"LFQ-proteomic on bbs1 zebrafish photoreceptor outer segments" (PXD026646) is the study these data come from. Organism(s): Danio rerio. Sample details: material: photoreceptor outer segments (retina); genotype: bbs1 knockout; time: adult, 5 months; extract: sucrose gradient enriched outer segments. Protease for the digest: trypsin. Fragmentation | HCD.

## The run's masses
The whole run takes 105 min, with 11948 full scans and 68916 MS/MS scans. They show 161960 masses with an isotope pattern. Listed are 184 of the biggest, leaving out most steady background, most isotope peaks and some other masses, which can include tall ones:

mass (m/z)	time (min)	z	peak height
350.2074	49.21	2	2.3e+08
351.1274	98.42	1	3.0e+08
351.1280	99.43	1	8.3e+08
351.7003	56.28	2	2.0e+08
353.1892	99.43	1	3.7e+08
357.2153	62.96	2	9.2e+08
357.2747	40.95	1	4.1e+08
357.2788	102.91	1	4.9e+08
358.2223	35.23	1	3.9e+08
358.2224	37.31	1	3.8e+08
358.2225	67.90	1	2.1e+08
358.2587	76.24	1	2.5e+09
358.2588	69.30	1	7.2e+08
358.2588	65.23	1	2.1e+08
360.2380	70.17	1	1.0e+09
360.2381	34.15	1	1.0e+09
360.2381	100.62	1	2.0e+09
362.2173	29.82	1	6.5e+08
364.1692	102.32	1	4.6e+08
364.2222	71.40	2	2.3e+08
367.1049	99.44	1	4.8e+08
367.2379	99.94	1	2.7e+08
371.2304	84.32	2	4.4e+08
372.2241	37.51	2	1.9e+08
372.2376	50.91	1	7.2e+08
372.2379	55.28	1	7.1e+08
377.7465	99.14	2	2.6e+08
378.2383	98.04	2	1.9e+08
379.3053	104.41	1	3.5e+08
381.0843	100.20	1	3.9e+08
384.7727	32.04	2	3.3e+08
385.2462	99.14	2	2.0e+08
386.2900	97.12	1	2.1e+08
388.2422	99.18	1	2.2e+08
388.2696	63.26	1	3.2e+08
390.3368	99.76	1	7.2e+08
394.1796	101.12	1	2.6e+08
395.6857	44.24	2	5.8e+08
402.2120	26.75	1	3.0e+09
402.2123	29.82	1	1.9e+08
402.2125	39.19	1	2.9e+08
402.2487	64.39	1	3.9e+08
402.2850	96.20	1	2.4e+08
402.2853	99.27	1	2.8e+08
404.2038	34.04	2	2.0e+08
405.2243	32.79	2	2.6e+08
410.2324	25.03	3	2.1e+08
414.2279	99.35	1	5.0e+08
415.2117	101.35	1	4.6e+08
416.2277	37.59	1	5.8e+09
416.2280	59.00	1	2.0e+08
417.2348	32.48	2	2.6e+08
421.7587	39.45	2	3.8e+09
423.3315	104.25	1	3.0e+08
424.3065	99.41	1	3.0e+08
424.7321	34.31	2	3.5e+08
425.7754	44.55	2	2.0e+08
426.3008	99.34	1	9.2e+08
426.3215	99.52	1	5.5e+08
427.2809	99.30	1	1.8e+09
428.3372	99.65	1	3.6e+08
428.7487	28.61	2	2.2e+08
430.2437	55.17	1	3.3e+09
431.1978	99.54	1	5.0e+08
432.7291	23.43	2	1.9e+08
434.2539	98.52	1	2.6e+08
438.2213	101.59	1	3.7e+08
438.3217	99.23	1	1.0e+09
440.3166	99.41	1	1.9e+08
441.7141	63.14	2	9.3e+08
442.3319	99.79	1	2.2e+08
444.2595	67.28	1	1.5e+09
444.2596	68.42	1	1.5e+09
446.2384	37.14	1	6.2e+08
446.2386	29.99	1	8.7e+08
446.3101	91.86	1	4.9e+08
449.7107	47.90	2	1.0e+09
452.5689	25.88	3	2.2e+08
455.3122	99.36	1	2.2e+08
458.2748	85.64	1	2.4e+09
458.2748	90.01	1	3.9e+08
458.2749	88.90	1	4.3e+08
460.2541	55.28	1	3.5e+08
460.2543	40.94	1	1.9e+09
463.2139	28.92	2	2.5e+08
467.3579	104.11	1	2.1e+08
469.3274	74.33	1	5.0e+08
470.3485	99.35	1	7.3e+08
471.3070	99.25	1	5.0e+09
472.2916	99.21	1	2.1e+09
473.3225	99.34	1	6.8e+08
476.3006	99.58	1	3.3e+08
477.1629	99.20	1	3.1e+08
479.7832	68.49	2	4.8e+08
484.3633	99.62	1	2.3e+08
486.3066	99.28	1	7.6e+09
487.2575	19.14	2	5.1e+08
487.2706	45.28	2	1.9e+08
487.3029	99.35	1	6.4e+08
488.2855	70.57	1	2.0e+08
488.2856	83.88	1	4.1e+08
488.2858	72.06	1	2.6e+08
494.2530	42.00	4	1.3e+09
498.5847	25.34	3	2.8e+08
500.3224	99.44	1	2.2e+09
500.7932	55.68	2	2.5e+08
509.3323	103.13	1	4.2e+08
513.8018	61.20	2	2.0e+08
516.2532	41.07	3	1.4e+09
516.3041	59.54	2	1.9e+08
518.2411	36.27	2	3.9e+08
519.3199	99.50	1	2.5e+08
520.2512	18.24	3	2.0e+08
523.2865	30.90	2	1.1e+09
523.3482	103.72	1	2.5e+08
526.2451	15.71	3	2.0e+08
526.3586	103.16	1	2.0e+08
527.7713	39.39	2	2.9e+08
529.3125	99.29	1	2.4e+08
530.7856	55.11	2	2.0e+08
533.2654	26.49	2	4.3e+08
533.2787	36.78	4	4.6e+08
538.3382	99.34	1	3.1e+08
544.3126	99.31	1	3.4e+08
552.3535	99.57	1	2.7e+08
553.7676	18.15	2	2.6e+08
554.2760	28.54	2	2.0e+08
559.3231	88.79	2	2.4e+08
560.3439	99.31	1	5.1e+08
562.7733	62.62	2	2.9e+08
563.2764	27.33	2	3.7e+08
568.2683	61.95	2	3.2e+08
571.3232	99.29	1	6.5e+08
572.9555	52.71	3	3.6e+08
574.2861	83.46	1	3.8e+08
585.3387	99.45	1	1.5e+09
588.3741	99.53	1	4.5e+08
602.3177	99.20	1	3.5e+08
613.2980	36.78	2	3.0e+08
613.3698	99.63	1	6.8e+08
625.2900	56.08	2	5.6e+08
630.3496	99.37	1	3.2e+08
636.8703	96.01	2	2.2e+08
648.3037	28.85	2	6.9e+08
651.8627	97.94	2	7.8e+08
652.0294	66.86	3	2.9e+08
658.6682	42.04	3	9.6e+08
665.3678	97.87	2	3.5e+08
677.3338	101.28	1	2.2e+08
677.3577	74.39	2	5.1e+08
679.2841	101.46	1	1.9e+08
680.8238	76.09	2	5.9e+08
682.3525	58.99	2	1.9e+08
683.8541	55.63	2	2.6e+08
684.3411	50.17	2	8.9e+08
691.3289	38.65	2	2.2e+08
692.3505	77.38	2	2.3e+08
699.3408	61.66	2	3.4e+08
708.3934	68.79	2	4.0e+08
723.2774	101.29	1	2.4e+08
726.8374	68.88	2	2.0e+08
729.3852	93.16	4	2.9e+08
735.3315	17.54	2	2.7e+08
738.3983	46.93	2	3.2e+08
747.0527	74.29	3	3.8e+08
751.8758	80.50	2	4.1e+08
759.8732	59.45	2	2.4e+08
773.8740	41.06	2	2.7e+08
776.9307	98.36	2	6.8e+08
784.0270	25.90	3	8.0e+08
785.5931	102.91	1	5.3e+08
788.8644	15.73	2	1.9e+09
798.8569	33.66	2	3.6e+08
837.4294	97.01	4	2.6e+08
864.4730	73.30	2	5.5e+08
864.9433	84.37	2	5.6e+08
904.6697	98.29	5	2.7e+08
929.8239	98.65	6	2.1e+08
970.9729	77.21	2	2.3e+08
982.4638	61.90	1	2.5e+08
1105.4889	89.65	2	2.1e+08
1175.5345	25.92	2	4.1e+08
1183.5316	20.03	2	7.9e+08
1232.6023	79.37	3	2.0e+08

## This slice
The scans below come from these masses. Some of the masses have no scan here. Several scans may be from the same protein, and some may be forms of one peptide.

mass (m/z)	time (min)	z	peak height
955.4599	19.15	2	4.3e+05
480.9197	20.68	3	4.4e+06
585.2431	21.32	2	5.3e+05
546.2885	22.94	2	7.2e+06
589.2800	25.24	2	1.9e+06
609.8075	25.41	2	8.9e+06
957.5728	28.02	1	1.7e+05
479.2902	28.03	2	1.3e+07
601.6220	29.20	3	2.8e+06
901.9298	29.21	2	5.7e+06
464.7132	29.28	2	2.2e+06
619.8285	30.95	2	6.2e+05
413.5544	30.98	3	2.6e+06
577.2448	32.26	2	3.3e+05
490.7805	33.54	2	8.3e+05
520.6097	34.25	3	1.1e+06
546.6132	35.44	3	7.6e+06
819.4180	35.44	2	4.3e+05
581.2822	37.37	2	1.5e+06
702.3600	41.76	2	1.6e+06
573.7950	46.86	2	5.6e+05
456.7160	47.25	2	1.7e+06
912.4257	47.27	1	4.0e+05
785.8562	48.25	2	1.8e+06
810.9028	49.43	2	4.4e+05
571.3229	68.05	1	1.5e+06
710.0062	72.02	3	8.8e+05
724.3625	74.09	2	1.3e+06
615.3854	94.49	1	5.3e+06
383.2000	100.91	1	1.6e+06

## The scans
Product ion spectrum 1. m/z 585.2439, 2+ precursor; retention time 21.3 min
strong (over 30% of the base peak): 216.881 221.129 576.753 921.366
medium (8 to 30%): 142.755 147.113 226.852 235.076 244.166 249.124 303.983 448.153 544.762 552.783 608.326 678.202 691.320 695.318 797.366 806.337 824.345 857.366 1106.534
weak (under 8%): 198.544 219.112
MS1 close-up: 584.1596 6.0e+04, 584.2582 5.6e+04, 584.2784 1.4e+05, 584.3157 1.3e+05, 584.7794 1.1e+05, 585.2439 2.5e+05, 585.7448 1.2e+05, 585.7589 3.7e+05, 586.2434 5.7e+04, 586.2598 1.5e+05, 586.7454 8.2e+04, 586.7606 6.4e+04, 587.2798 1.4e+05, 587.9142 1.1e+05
Peptide matches: {"TFDDAM(+15.99)NDPK": "confident, 99%"}
Protein: Uncharacterized protein si:ch211-198m17.1 isoform X1 (si:ch211-198m17.1, A0A8M2BBD4)
Ion assignments:
- 221.129: a2
- 921.366: y8
- 244.166: y2
- 857.366: y8-CH4SO
- 249.124: b2
- 806.337: y7
- 147.113: y1
- 448.153: int. DAM(+15.99)N

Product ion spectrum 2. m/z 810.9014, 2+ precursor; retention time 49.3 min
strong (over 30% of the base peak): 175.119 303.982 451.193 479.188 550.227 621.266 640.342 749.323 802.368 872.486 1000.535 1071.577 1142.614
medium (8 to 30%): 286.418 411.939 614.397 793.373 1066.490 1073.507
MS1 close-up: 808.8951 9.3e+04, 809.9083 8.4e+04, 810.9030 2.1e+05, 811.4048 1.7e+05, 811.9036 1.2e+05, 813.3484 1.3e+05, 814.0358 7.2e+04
Peptide matches: {"(-17.03)-QETHAAQEEVQVLR": "confident, 99%"}
Protein: Sarcolemma associated protein (slmapb, Q7ZVP6)
Ion assignments:
- 1071.577: y9
- 550.227: b5
- 479.188: b4
- 1142.614: y10
- 175.119: y1
- 621.266: b6
- 1000.535: y8
- 872.486: y7
- 640.342: y11^2+
- 451.193: a4
- 749.323: b7
- 614.397: y5

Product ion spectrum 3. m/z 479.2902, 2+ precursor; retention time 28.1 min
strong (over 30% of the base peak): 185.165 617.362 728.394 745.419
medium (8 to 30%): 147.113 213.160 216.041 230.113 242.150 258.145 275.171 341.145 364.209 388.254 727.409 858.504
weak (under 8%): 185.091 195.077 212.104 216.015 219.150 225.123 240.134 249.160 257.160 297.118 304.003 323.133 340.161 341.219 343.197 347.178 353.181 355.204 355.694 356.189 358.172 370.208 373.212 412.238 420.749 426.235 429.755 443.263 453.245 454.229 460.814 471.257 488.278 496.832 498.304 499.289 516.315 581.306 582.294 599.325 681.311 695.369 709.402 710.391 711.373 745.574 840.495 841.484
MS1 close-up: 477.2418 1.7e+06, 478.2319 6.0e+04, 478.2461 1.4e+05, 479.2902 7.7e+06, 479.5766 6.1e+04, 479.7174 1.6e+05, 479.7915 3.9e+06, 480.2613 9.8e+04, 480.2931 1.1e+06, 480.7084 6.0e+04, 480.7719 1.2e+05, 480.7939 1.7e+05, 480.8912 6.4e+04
Peptide matches: {"VLQTQLQK": "confident, 99%"}
Protein: Sarcolemma associated protein (slmapb, Q7ZVP6)
Ion assignments:
- 185.165: a2
- 745.419: y6
- 617.362: y5
- 728.394: y6-NH3
- 213.160: b2
- 858.504: y7
- 727.409: y6-H2O
- 364.209: y6-H2O^2+
- 388.254: y3
- 147.113: y1
- 242.150: int. LQ
- 275.171: y2
- 258.145: y2-NH3
- 230.113: int. QT
- 471.257: int. LQTQ
- 516.315: y4
- 257.160: y2-H2O
- 420.749: y7-H2O^2+
- 499.289: y4-NH3
- 429.755: y7^2+
- 341.219: b3
- 358.172: int. QTQ
- 343.197: int. LQT
- 498.304: y4-H2O
- 841.484: y7-NH3
- 370.208: int. QLQ
- 340.161: int. QTQ-H2O
- 212.104: int. QT-H2O
- 373.212: y6^2+
- 840.495: y7-H2O

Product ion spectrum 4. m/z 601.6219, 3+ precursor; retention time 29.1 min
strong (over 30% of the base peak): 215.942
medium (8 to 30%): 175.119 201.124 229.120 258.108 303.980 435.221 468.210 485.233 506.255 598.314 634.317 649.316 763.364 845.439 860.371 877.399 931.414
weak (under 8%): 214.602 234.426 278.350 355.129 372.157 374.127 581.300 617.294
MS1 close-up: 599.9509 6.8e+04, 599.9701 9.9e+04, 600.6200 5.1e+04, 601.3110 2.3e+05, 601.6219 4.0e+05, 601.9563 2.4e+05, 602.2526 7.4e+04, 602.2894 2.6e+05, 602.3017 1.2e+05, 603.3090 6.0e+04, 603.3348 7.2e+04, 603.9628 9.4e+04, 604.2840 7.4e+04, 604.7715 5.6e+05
Peptide matches: {"LNQELQEANEQANSSK": "fairly confident, 90%"}
Protein: Sarcolemma associated protein (slmapb, Q7ZVP6)
Ion assignments:
- 877.399: y8
- 506.255: y5
- 634.317: y6
- 485.233: b4
- 598.314: b5
- 763.364: y7
- 435.221: y4
- 258.108: int. QE
- 860.371: y8-NH3
- 468.210: b4-NH3
- 931.414: y9-NH3
- 617.294: y6-NH3
- 581.300: b5-NH3

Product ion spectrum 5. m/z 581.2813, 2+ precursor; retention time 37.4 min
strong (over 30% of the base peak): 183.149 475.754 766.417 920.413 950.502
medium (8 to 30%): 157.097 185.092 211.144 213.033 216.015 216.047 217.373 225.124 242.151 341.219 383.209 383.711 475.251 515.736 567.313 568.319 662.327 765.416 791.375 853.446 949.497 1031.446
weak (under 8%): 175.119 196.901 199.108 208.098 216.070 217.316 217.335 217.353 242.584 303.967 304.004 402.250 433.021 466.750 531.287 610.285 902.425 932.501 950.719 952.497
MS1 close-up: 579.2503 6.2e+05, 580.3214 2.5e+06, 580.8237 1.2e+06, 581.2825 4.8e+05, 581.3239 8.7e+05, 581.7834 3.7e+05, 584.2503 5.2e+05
Peptide matches: {"LQEEMENLR": "confident, 99%"}
Protein: Sarcolemma associated protein (slmapb, Q7ZVP6)
Ion assignments:
- 920.413: y7
- 791.375: y6
- 242.151: b2
- 662.327: y5
- 1031.446: y8-NH3
- 515.736: y8-H2O^2+
- 225.124: b2-NH3
- 175.119: y1
- 402.250: y3
- 531.287: y4

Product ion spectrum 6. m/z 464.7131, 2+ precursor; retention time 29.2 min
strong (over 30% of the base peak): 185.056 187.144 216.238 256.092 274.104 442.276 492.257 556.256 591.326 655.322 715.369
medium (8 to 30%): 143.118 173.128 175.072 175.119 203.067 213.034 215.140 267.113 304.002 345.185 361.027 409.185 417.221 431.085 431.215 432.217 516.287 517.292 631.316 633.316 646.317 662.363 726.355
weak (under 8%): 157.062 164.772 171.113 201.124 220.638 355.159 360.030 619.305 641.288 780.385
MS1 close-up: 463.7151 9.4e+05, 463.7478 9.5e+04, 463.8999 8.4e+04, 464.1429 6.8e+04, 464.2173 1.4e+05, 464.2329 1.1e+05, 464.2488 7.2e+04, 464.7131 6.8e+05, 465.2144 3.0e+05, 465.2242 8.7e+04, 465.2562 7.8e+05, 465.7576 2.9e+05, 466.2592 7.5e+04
Peptide matches: {"DSAVFSM(+15.99)R": "confident, 99%"}
Protein: Sarcolemma associated protein (slmapb, Q7ZVP6)
Ion assignments:
- 556.256: y4
- 256.092: b3-H2O
- 492.257: y4-CH4SO
- 185.056: b2-H2O
- 274.104: b3
- 655.322: y5
- 591.326: y5-CH4SO
- 409.185: y3
- 662.363: y6-CH4SO
- 175.072: a2
- 175.119: y1
- 203.067: b2
- 726.355: y6
- 345.185: y3-CH4SO
- 355.159: b4-H2O

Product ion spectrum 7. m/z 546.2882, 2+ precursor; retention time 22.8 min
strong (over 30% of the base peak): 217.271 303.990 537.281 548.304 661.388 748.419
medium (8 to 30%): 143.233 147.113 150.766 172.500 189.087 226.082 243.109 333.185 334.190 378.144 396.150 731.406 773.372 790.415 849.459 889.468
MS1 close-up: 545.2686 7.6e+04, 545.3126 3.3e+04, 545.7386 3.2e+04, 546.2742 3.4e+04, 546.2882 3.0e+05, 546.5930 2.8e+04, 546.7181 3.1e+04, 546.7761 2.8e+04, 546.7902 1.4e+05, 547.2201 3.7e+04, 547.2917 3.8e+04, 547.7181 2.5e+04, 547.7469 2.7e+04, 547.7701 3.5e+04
Peptide matches: {"QNTSLSNTVK": "confident, 99%"}
Protein: Sarcolemma associated protein (slmapb, Q7ZVP6)
Ion assignments:
- 537.281: precursor-H2O^2+
- 548.304: y5
- 748.419: y7
- 661.388: y6
- 147.113: y1
- 226.082: b2-NH3
- 849.459: y8
- 243.109: b2
- 189.087: int. TS

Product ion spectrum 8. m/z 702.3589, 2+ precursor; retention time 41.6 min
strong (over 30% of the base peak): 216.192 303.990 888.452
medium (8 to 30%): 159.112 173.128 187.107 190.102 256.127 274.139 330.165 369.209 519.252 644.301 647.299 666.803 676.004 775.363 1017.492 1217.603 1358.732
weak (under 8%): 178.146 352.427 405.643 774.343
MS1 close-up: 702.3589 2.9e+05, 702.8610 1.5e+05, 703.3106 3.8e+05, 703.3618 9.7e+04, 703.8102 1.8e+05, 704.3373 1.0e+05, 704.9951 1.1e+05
Peptide matches: {"SVSLELQQSQER": "confident, 99%"}
Protein: Sarcolemma associated protein (slmapb, Q7ZVP6)
Ion assignments:
- 888.452: y7
- 159.112: a2
- 1017.492: y8
- 775.363: y6
- 1217.603: y10
- 274.139: b3
- 330.165: int. SLE
- 647.299: y5
- 256.127: b3-H2O
- 519.252: y4
- 187.107: b2
- 369.209: b4-H2O

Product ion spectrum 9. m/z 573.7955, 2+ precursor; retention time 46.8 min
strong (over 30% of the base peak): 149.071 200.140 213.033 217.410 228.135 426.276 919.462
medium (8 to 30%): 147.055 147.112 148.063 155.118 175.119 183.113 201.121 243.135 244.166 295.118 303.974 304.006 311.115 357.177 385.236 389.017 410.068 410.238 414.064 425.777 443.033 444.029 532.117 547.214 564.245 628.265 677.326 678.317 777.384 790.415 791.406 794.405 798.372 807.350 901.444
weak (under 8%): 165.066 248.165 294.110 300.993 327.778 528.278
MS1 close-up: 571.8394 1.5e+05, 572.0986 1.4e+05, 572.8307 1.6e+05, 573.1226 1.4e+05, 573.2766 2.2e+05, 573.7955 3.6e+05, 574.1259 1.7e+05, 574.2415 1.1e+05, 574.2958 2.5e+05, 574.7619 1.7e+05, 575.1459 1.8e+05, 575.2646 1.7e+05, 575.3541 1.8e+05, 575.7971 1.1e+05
Peptide matches: {"NIELIC(+57.02)QEK": "fairly confident, 85%"}
Protein: Microtubule-associated protein RP/EB family member 1 (mapre1b, A0A8M2B926)
Ion assignments:
- 200.140: a2
- 919.462: y7
- 228.135: b2
- 564.245: y4
- 677.326: y5
- 790.415: y6
- 357.177: b3
- 901.444: y7-H2O
- 147.112: y1
- 547.214: y4-NH3

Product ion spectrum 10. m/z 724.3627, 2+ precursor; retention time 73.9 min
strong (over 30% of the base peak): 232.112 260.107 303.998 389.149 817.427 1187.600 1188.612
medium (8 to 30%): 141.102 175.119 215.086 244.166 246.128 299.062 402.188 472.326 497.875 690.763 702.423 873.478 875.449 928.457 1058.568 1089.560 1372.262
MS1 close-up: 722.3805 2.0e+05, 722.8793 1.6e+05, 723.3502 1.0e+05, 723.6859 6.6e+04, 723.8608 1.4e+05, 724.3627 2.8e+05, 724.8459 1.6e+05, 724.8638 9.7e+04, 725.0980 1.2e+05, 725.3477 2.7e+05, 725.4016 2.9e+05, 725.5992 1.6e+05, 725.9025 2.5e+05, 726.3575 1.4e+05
Peptide matches: {"C(+57.02)VELQGLLEEEK with an M+1 precursor": "fairly confident, 85%"}
Protein: Sarcolemma associated protein (slmapb, Q7ZVP6)
Ion assignments:
- 232.112: a2
- 260.107: b2
- 817.427: y7
- 1188.612: y10 13C
- 389.149: b3
- 1187.600: y10
- 928.457: y8-NH3
- 1058.568: y9

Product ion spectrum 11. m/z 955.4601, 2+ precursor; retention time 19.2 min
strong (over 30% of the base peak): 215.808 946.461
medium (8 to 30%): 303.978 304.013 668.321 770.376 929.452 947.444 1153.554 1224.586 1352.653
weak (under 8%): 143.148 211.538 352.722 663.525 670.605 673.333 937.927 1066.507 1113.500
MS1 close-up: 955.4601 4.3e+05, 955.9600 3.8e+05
Peptide matches: {"ELESVQASHQQQNQQR": "fairly confident, 90%"}
Protein: Sarcolemma associated protein (slmapb, Q7ZVP6)
Ion assignments:
- 946.461: precursor-H2O^2+
- 1224.586: y10
- 1153.554: y9
- 929.452: y7
- 668.321: b6-H2O
- 1352.653: y11
- 1066.507: y8
- 673.333: y5

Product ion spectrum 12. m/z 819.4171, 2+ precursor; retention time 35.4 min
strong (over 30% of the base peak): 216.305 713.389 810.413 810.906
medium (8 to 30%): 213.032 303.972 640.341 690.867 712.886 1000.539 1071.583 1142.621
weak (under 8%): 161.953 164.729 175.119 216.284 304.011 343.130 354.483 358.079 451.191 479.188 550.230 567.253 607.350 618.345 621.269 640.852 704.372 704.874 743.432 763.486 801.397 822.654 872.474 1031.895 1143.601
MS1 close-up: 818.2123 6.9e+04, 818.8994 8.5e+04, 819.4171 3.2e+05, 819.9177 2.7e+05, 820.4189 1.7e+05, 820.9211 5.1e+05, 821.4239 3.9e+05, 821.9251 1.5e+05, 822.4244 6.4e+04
Relative to scan 2, this peptide measures about 17.03 Da heavier. Recurring here: that scan's y1, y8, y9, y10 and y11^2+. Moved by the same mass: scan 2's b5 to 567.253.
Peptide matches: {"QETHAAQEEVQVLR": "confident, 99%"}
Protein: Sarcolemma associated protein (slmapb, Q7ZVP6)
Ion assignments:
- 810.906: precursor-NH3^2+
- 810.413: precursor-H2O^2+
- 1071.583: y9
- 1142.621: y10
- 690.867: y12^2+
- 640.341: y11^2+
- 1000.539: y8
- 621.269: b6-NH3
- 479.188: b4-NH3
- 550.230: b5-NH3
- 175.119: y1
- 567.253: b5

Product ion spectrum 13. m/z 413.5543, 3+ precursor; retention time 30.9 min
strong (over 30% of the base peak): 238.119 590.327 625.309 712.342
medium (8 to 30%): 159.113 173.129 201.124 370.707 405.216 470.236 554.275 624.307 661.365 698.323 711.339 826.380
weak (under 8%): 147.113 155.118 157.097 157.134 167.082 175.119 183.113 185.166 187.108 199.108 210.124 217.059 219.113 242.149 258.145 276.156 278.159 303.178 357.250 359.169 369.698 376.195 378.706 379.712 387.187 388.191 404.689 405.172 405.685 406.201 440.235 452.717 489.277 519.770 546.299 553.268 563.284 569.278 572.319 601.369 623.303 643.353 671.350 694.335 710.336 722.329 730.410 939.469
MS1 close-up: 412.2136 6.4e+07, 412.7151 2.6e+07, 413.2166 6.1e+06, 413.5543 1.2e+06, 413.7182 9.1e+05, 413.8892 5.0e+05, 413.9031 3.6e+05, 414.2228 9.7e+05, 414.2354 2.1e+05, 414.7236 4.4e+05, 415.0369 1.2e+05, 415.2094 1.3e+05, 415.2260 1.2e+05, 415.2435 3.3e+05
Peptide matches: {"LSVLQEEHQR": "confident, 99%"}
Protein: Sarcolemma associated protein (slmapb, Q7ZVP6)
Ion assignments:
- 173.129: a2
- 201.124: b2
- 698.323: y5
- 470.236: y7^2+
- 554.275: y9-H2O^2+
- 826.380: y6
- 569.278: y4
- 404.689: y6-H2O^2+
- 563.284: y9^2+
- 939.469: y7
- 175.119: y1
- 183.113: b2-H2O
- 440.235: y3
- 303.178: y2
- 519.770: y8^2+

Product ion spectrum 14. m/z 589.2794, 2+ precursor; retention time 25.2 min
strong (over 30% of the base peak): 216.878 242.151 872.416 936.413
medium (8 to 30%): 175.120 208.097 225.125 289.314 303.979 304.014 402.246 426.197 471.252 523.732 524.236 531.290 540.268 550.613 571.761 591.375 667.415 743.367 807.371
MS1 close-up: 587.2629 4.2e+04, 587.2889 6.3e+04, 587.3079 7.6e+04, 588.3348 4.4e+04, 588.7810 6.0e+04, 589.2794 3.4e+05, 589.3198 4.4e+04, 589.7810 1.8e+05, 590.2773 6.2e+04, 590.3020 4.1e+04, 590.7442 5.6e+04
Against scan 5, the neutral mass is about 16.00 Da heavier. Recurring here: that scan's b2, y1, y3 and y4. Shifted by that mass: that scan's y6 to 807.371, y7 to 936.413.
Peptide matches: {"LQEEM(+15.99)ENLR": "confident, 99%"}
Protein: Sarcolemma associated protein (slmapb, Q7ZVP6)
Ion assignments:
- 936.413: y7
- 872.416: y7-CH4SO
- 242.151: b2
- 807.371: y6
- 225.125: b2-NH3
- 524.236: y8-H2O^2+ 13C
- 175.120: y1
- 531.290: y4
- 523.732: y8-H2O^2+
- 743.367: y6-CH4SO
- 402.246: y3

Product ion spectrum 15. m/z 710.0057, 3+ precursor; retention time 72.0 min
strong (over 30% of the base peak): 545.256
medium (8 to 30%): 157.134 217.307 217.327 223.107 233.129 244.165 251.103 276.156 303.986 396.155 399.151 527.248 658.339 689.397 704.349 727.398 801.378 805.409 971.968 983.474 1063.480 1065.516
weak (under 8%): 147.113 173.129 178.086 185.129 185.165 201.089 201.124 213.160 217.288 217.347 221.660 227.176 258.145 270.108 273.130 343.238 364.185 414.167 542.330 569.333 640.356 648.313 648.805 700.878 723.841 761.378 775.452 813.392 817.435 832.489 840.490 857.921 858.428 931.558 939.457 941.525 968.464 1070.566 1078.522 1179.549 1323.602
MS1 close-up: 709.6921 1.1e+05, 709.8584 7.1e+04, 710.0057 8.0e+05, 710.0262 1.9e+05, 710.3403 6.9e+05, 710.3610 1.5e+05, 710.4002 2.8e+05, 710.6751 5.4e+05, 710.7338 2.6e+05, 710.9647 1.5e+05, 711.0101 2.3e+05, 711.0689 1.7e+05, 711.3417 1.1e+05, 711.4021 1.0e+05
Peptide matches: {"YSYLVGHENPYFIPGDEK": "confident, 99%"}
Protein: Uncharacterized protein si:ch211-198m17.1 isoform X1 (si:ch211-198m17.1, A0A8M2BBD4)
Ion assignments:
- 545.256: y5
- 1063.480: b9
- 805.409: y7
- 223.107: a2
- 658.339: y6
- 251.103: b2
- 396.155: b3-H2O
- 276.156: y2
- 399.151: int. PGDE
- 527.248: b4
- 801.378: y14^2+
- 1065.516: y9
- 147.113: y1
- 1323.602: b11
- 939.457: y16^2+
- 258.145: y2-H2O
- 968.464: y8
- 414.167: b3
- 213.160: int. LV
- 273.130: y5^2+
- 858.428: y15^2+ 13C
- 364.185: int. SYL
- 185.165: int. LV-CO
- 270.108: int. PGD
- 857.921: y15^2+
- 1179.549: y10

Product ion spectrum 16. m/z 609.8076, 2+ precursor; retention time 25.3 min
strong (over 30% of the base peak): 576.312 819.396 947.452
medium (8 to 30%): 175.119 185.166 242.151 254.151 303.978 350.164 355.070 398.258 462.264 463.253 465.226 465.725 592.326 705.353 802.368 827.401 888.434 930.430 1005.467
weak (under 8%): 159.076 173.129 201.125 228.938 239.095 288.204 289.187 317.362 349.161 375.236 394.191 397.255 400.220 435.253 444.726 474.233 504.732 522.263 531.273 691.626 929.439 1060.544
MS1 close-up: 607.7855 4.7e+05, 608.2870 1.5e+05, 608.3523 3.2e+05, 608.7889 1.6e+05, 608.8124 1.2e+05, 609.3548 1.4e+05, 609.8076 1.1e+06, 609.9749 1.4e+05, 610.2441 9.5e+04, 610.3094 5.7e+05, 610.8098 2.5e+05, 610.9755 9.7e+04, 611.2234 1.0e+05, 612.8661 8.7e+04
Peptide matches: {"ASLQNENSSLR": "confident, 99%"}
Protein: Sarcolemma associated protein (slmapb, Q7ZVP6)
Ion assignments:
- 819.396: y7
- 947.452: y8
- 576.312: y5
- 705.353: y6
- 254.151: b3-H2O
- 930.430: y8-NH3
- 242.151: int. LQ
- 462.264: y4
- 465.725: y8-H2O^2+ 13C
- 465.226: y8-H2O^2+
- 175.119: y1
- 802.368: y7-NH3
- 1060.544: y9
- 159.076: b2
- 522.263: y9-NH3^2+
- 173.129: int. SL-CO
- 474.233: y8^2+
- 201.125: int. SL
- 288.204: y2
- 375.236: y3
- 929.439: y8-H2O
- 400.220: b4

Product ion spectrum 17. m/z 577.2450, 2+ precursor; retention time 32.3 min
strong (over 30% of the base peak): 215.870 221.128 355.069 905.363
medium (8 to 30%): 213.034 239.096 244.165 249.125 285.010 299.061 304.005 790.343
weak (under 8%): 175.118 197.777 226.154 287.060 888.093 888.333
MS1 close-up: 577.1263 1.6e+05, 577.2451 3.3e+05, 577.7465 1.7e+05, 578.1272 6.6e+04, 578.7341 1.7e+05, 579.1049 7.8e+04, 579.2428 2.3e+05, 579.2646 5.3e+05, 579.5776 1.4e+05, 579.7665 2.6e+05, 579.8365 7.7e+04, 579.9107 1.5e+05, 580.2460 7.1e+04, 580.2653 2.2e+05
Against scan 1, this peptide measures about 16.00 Da lighter. The peaks in common include that scan's b2 and y2. Shifted by that mass: scan 1's y7 to 790.343, y8 to 905.363.
Peptide matches: {"TFDDAMNDPK": "fairly confident, 90%"}
Protein: Uncharacterized protein si:ch211-198m17.1 isoform X1 (si:ch211-198m17.1, A0A8M2BBD4)
Ion assignments:
- 221.128: a2
- 905.363: y8
- 244.165: y2
- 790.343: y7
- 249.125: b2
- 226.154: y2-H2O
- 888.333: y8-NH3

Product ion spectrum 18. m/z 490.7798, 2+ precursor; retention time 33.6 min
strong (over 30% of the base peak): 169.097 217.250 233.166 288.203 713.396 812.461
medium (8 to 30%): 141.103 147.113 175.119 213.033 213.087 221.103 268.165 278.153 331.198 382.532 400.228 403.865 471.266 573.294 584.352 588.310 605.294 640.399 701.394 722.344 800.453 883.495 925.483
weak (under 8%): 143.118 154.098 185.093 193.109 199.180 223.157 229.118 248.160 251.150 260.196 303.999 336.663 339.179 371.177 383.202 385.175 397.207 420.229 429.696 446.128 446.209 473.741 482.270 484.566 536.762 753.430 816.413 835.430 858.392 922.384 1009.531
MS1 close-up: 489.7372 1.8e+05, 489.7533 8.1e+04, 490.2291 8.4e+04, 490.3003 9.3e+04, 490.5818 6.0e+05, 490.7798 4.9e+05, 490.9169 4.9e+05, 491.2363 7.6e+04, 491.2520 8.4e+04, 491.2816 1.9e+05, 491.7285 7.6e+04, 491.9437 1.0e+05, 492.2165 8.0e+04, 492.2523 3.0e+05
Peptide matches: {"PAVEIAPQR": "confident, 99%"}
Protein: Microtubule-associated protein RP/EB family member 1 (mapre1b, A0A8M2B926)
Ion assignments:
- 812.461: y7
- 169.097: b2
- 713.396: y6
- 584.352: y5
- 883.495: y8
- 175.119: y1
- 141.103: a2
- 471.266: y4
- 268.165: b3
- 400.228: y3
- 397.207: b4
- 383.202: y3-NH3
- 482.270: precursor-NH3^2+

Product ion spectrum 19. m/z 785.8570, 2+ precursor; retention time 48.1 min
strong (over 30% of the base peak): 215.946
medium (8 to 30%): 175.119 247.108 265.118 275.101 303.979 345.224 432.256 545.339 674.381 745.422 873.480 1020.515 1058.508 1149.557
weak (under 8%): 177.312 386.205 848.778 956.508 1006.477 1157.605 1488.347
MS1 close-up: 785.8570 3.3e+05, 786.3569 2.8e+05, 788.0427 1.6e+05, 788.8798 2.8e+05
Peptide matches: {"EYEEM(+15.99)QAELSGLR": "confident, 99%"}
Protein: Sarcolemma associated protein (slmapb, Q7ZVP6)
Ion assignments:
- 745.422: y7
- 545.339: y5
- 432.256: y4
- 674.381: y6
- 873.480: y8
- 175.119: y1
- 265.118: a2
- 345.224: y3
- 1020.515: y9
- 275.101: b2-H2O
- 1149.557: y10

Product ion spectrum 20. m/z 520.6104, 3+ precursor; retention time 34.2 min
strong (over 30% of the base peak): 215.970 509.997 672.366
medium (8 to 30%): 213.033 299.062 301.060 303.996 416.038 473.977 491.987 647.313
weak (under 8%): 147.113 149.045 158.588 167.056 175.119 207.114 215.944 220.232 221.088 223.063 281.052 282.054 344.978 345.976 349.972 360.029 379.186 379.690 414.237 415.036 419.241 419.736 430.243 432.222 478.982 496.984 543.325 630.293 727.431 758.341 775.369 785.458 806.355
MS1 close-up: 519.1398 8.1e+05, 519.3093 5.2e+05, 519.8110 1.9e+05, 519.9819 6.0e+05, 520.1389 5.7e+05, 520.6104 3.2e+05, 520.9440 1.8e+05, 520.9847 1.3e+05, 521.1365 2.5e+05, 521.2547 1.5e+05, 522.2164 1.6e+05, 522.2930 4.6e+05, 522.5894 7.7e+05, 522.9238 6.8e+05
Against scan 8, the neutral mass is about 156.11 Da heavier. The peaks in common include that scan's y5 and y6. Moved by the same mass: scan 8's b3 to 430.243 (b4 here).
Peptide matches: {"RSVSLELQQSQER": "confident, 99%"}
Protein: Sarcolemma associated protein (slmapb, Q7ZVP6)
Ion assignments:
- 672.366: b6
- 647.313: y5
- 543.325: b5
- 775.369: y6
- 785.458: b7
- 758.341: y6-NH3
- 430.243: b4
- 175.119: y1
- 207.114: b4-NH3^2+
- 630.293: y5-NH3
- 432.222: y3
- 379.186: y6-H2O^2+

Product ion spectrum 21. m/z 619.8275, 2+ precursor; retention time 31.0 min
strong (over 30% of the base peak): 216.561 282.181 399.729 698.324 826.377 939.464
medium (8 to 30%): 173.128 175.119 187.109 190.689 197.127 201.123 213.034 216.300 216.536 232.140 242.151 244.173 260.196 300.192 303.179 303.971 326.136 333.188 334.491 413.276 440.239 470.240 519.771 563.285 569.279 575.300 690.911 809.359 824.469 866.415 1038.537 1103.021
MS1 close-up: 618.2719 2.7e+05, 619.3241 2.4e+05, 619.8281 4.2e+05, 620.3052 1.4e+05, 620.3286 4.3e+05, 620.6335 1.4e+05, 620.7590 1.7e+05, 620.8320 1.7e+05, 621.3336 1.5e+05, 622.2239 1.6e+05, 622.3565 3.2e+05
Same neutral mass as scan 13, in a different charge state and at about the same time. Recurring here: scan 13's y3, y4, y5, y6, y7, y7^2+, y8^2+ and y9^2+.
Peptide matches: {"LSVLQEEHQR": "confident, 99%"}
Protein: Sarcolemma associated protein (slmapb, Q7ZVP6)
Ion assignments:
- 826.377: y6
- 939.464: y7
- 282.181: b3-H2O
- 698.324: y5
- 563.285: y9^2+
- 519.771: y8^2+
- 201.123: b2
- 569.279: y4
- 440.239: y3
- 300.192: b3
- 175.119: y1
- 809.359: y6-NH3
- 303.179: y2
- 470.240: y7^2+
- 1038.537: y8
- 173.128: a2
- 413.276: b4
- 187.109: int. SV
- 242.151: int. LQ

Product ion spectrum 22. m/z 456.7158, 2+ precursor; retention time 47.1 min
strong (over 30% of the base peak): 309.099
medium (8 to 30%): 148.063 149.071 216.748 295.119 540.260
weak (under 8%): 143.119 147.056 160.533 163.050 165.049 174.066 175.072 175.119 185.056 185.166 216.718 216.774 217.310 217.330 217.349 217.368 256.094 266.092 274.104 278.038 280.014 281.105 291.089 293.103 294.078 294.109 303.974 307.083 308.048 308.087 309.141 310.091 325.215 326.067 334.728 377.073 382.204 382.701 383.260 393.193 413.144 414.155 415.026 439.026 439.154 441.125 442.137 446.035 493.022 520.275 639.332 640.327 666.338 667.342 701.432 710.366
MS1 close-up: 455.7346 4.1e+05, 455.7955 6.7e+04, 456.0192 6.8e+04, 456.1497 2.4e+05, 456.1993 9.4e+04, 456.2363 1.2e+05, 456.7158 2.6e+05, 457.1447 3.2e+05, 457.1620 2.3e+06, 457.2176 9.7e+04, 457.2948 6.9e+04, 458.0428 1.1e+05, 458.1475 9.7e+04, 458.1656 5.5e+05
Against scan 6, the neutral mass is about 15.99 Da lighter. The peaks in common include scan 6's b3 and y1. Shifted by that mass: scan 6's y3 to 393.193, y4 to 540.260, y5 to 639.332, y6 to 710.366.
Peptide matches: {"DSAVFSMR": "fairly confident, 90%"}
Protein: Sarcolemma associated protein (slmapb, Q7ZVP6)
Ion assignments:
- 540.260: y4
- 639.332: y5
- 256.094: b3-H2O
- 185.056: b2-H2O
- 175.072: a2
- 710.366: y6
- 274.104: b3
- 175.119: y1
- 393.193: y3

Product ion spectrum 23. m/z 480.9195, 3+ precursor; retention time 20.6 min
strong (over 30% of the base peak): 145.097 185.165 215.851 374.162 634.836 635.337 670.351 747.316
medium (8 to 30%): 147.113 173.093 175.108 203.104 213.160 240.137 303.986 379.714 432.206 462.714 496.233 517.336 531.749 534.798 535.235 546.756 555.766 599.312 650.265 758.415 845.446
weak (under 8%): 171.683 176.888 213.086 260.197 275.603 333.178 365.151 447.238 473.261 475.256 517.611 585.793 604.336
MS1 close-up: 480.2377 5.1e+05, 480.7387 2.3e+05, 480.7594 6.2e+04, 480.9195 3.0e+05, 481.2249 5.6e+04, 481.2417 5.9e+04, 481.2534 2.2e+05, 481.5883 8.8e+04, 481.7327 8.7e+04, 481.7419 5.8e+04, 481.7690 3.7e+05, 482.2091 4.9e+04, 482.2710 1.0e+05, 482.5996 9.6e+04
Peptide matches: {"TAAEREHEVSALK": "confident, 99%"}
Protein: Sarcolemma associated protein (slmapb, Q7ZVP6)
Ion assignments:
- 635.337: y11^2+ 13C
- 634.836: y11^2+
- 145.097: a2
- 670.351: y12^2+
- 173.093: b2
- 147.113: y1
- 462.714: b8^2+
- 546.756: b10-H2O^2+
- 517.336: y5
- 599.312: y10^2+
- 534.798: y9^2+
- 555.766: b10^2+
- 260.197: y2
- 447.238: y12^3+
Looks chimeric with: VLPDSDGEK/2 at m/z 480.24, with b2 213.160, y3 333.178, y5 535.235, y6 650.265, y7 747.316

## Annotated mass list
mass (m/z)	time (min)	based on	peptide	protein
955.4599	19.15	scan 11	ELESVQASHQQQNQQR	slmapb
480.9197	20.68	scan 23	TAAEREHEVSALK	slmapb
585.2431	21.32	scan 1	TFDDAM(+15.99)NDPK	si:ch211-198m17.1
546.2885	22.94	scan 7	QNTSLSNTVK	slmapb
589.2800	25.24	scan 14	LQEEM(+15.99)ENLR	slmapb
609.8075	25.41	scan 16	ASLQNENSSLR	slmapb
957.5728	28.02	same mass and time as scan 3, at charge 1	VLQTQLQK	slmapb
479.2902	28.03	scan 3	VLQTQLQK	slmapb
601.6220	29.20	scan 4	LNQELQEANEQANSSK	slmapb
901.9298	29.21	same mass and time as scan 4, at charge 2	LNQELQEANEQANSSK	slmapb
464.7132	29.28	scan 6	DSAVFSM(+15.99)R	slmapb
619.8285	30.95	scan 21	LSVLQEEHQR	slmapb
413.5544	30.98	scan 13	LSVLQEEHQR	slmapb
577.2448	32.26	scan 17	TFDDAMNDPK	si:ch211-198m17.1
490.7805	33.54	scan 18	PAVEIAPQR	mapre1b
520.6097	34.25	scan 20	RSVSLELQQSQER	slmapb
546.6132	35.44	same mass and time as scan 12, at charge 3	QETHAAQEEVQVLR	slmapb
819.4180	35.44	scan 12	QETHAAQEEVQVLR	slmapb
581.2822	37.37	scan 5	LQEEMENLR	slmapb
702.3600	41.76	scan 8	SVSLELQQSQER	slmapb
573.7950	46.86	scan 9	NIELIC(+57.02)QEK	mapre1b
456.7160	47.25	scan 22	DSAVFSMR	slmapb
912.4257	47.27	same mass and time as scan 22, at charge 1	DSAVFSMR	slmapb
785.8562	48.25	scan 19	EYEEM(+15.99)QAELSGLR	slmapb
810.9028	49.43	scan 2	(-17.03)-QETHAAQEEVQVLR	slmapb
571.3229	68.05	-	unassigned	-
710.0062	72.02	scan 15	YSYLVGHENPYFIPGDEK	si:ch211-198m17.1
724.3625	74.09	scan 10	C(+57.02)VELQGLLEEEK with an M+1 precursor	slmapb
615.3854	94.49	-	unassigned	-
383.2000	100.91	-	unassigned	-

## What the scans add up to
- Scans 1, 15 and 17: 2 peptides of Uncharacterized protein si:ch211-198m17.1 isoform X1 (si:ch211-198m17.1, A0A8M2BBD4). These scans cover residues 808-817 and 1092-1109 of its 1110 residues.
- Scans 2, 3, 4, 5, 6, 7, 8, 10, 11, 12, 13, 14, 16, 19, 20, 21, 22 and 23: 14 peptides of Sarcolemma associated protein (slmapb, Q7ZVP6). These scans cover residues 37-52, 55-66, 82-98, 102-123, 129-141, 164-179, 223-233, 256-265, 278-287, 305-317 and 328-340 of its 376 residues.
- Scans 9 and 18: 2 peptides of Microtubule-associated protein RP/EB family member 1 (mapre1b, A0A8M2B926). These scans cover residues 167-175 and 231-239 of its 274 residues.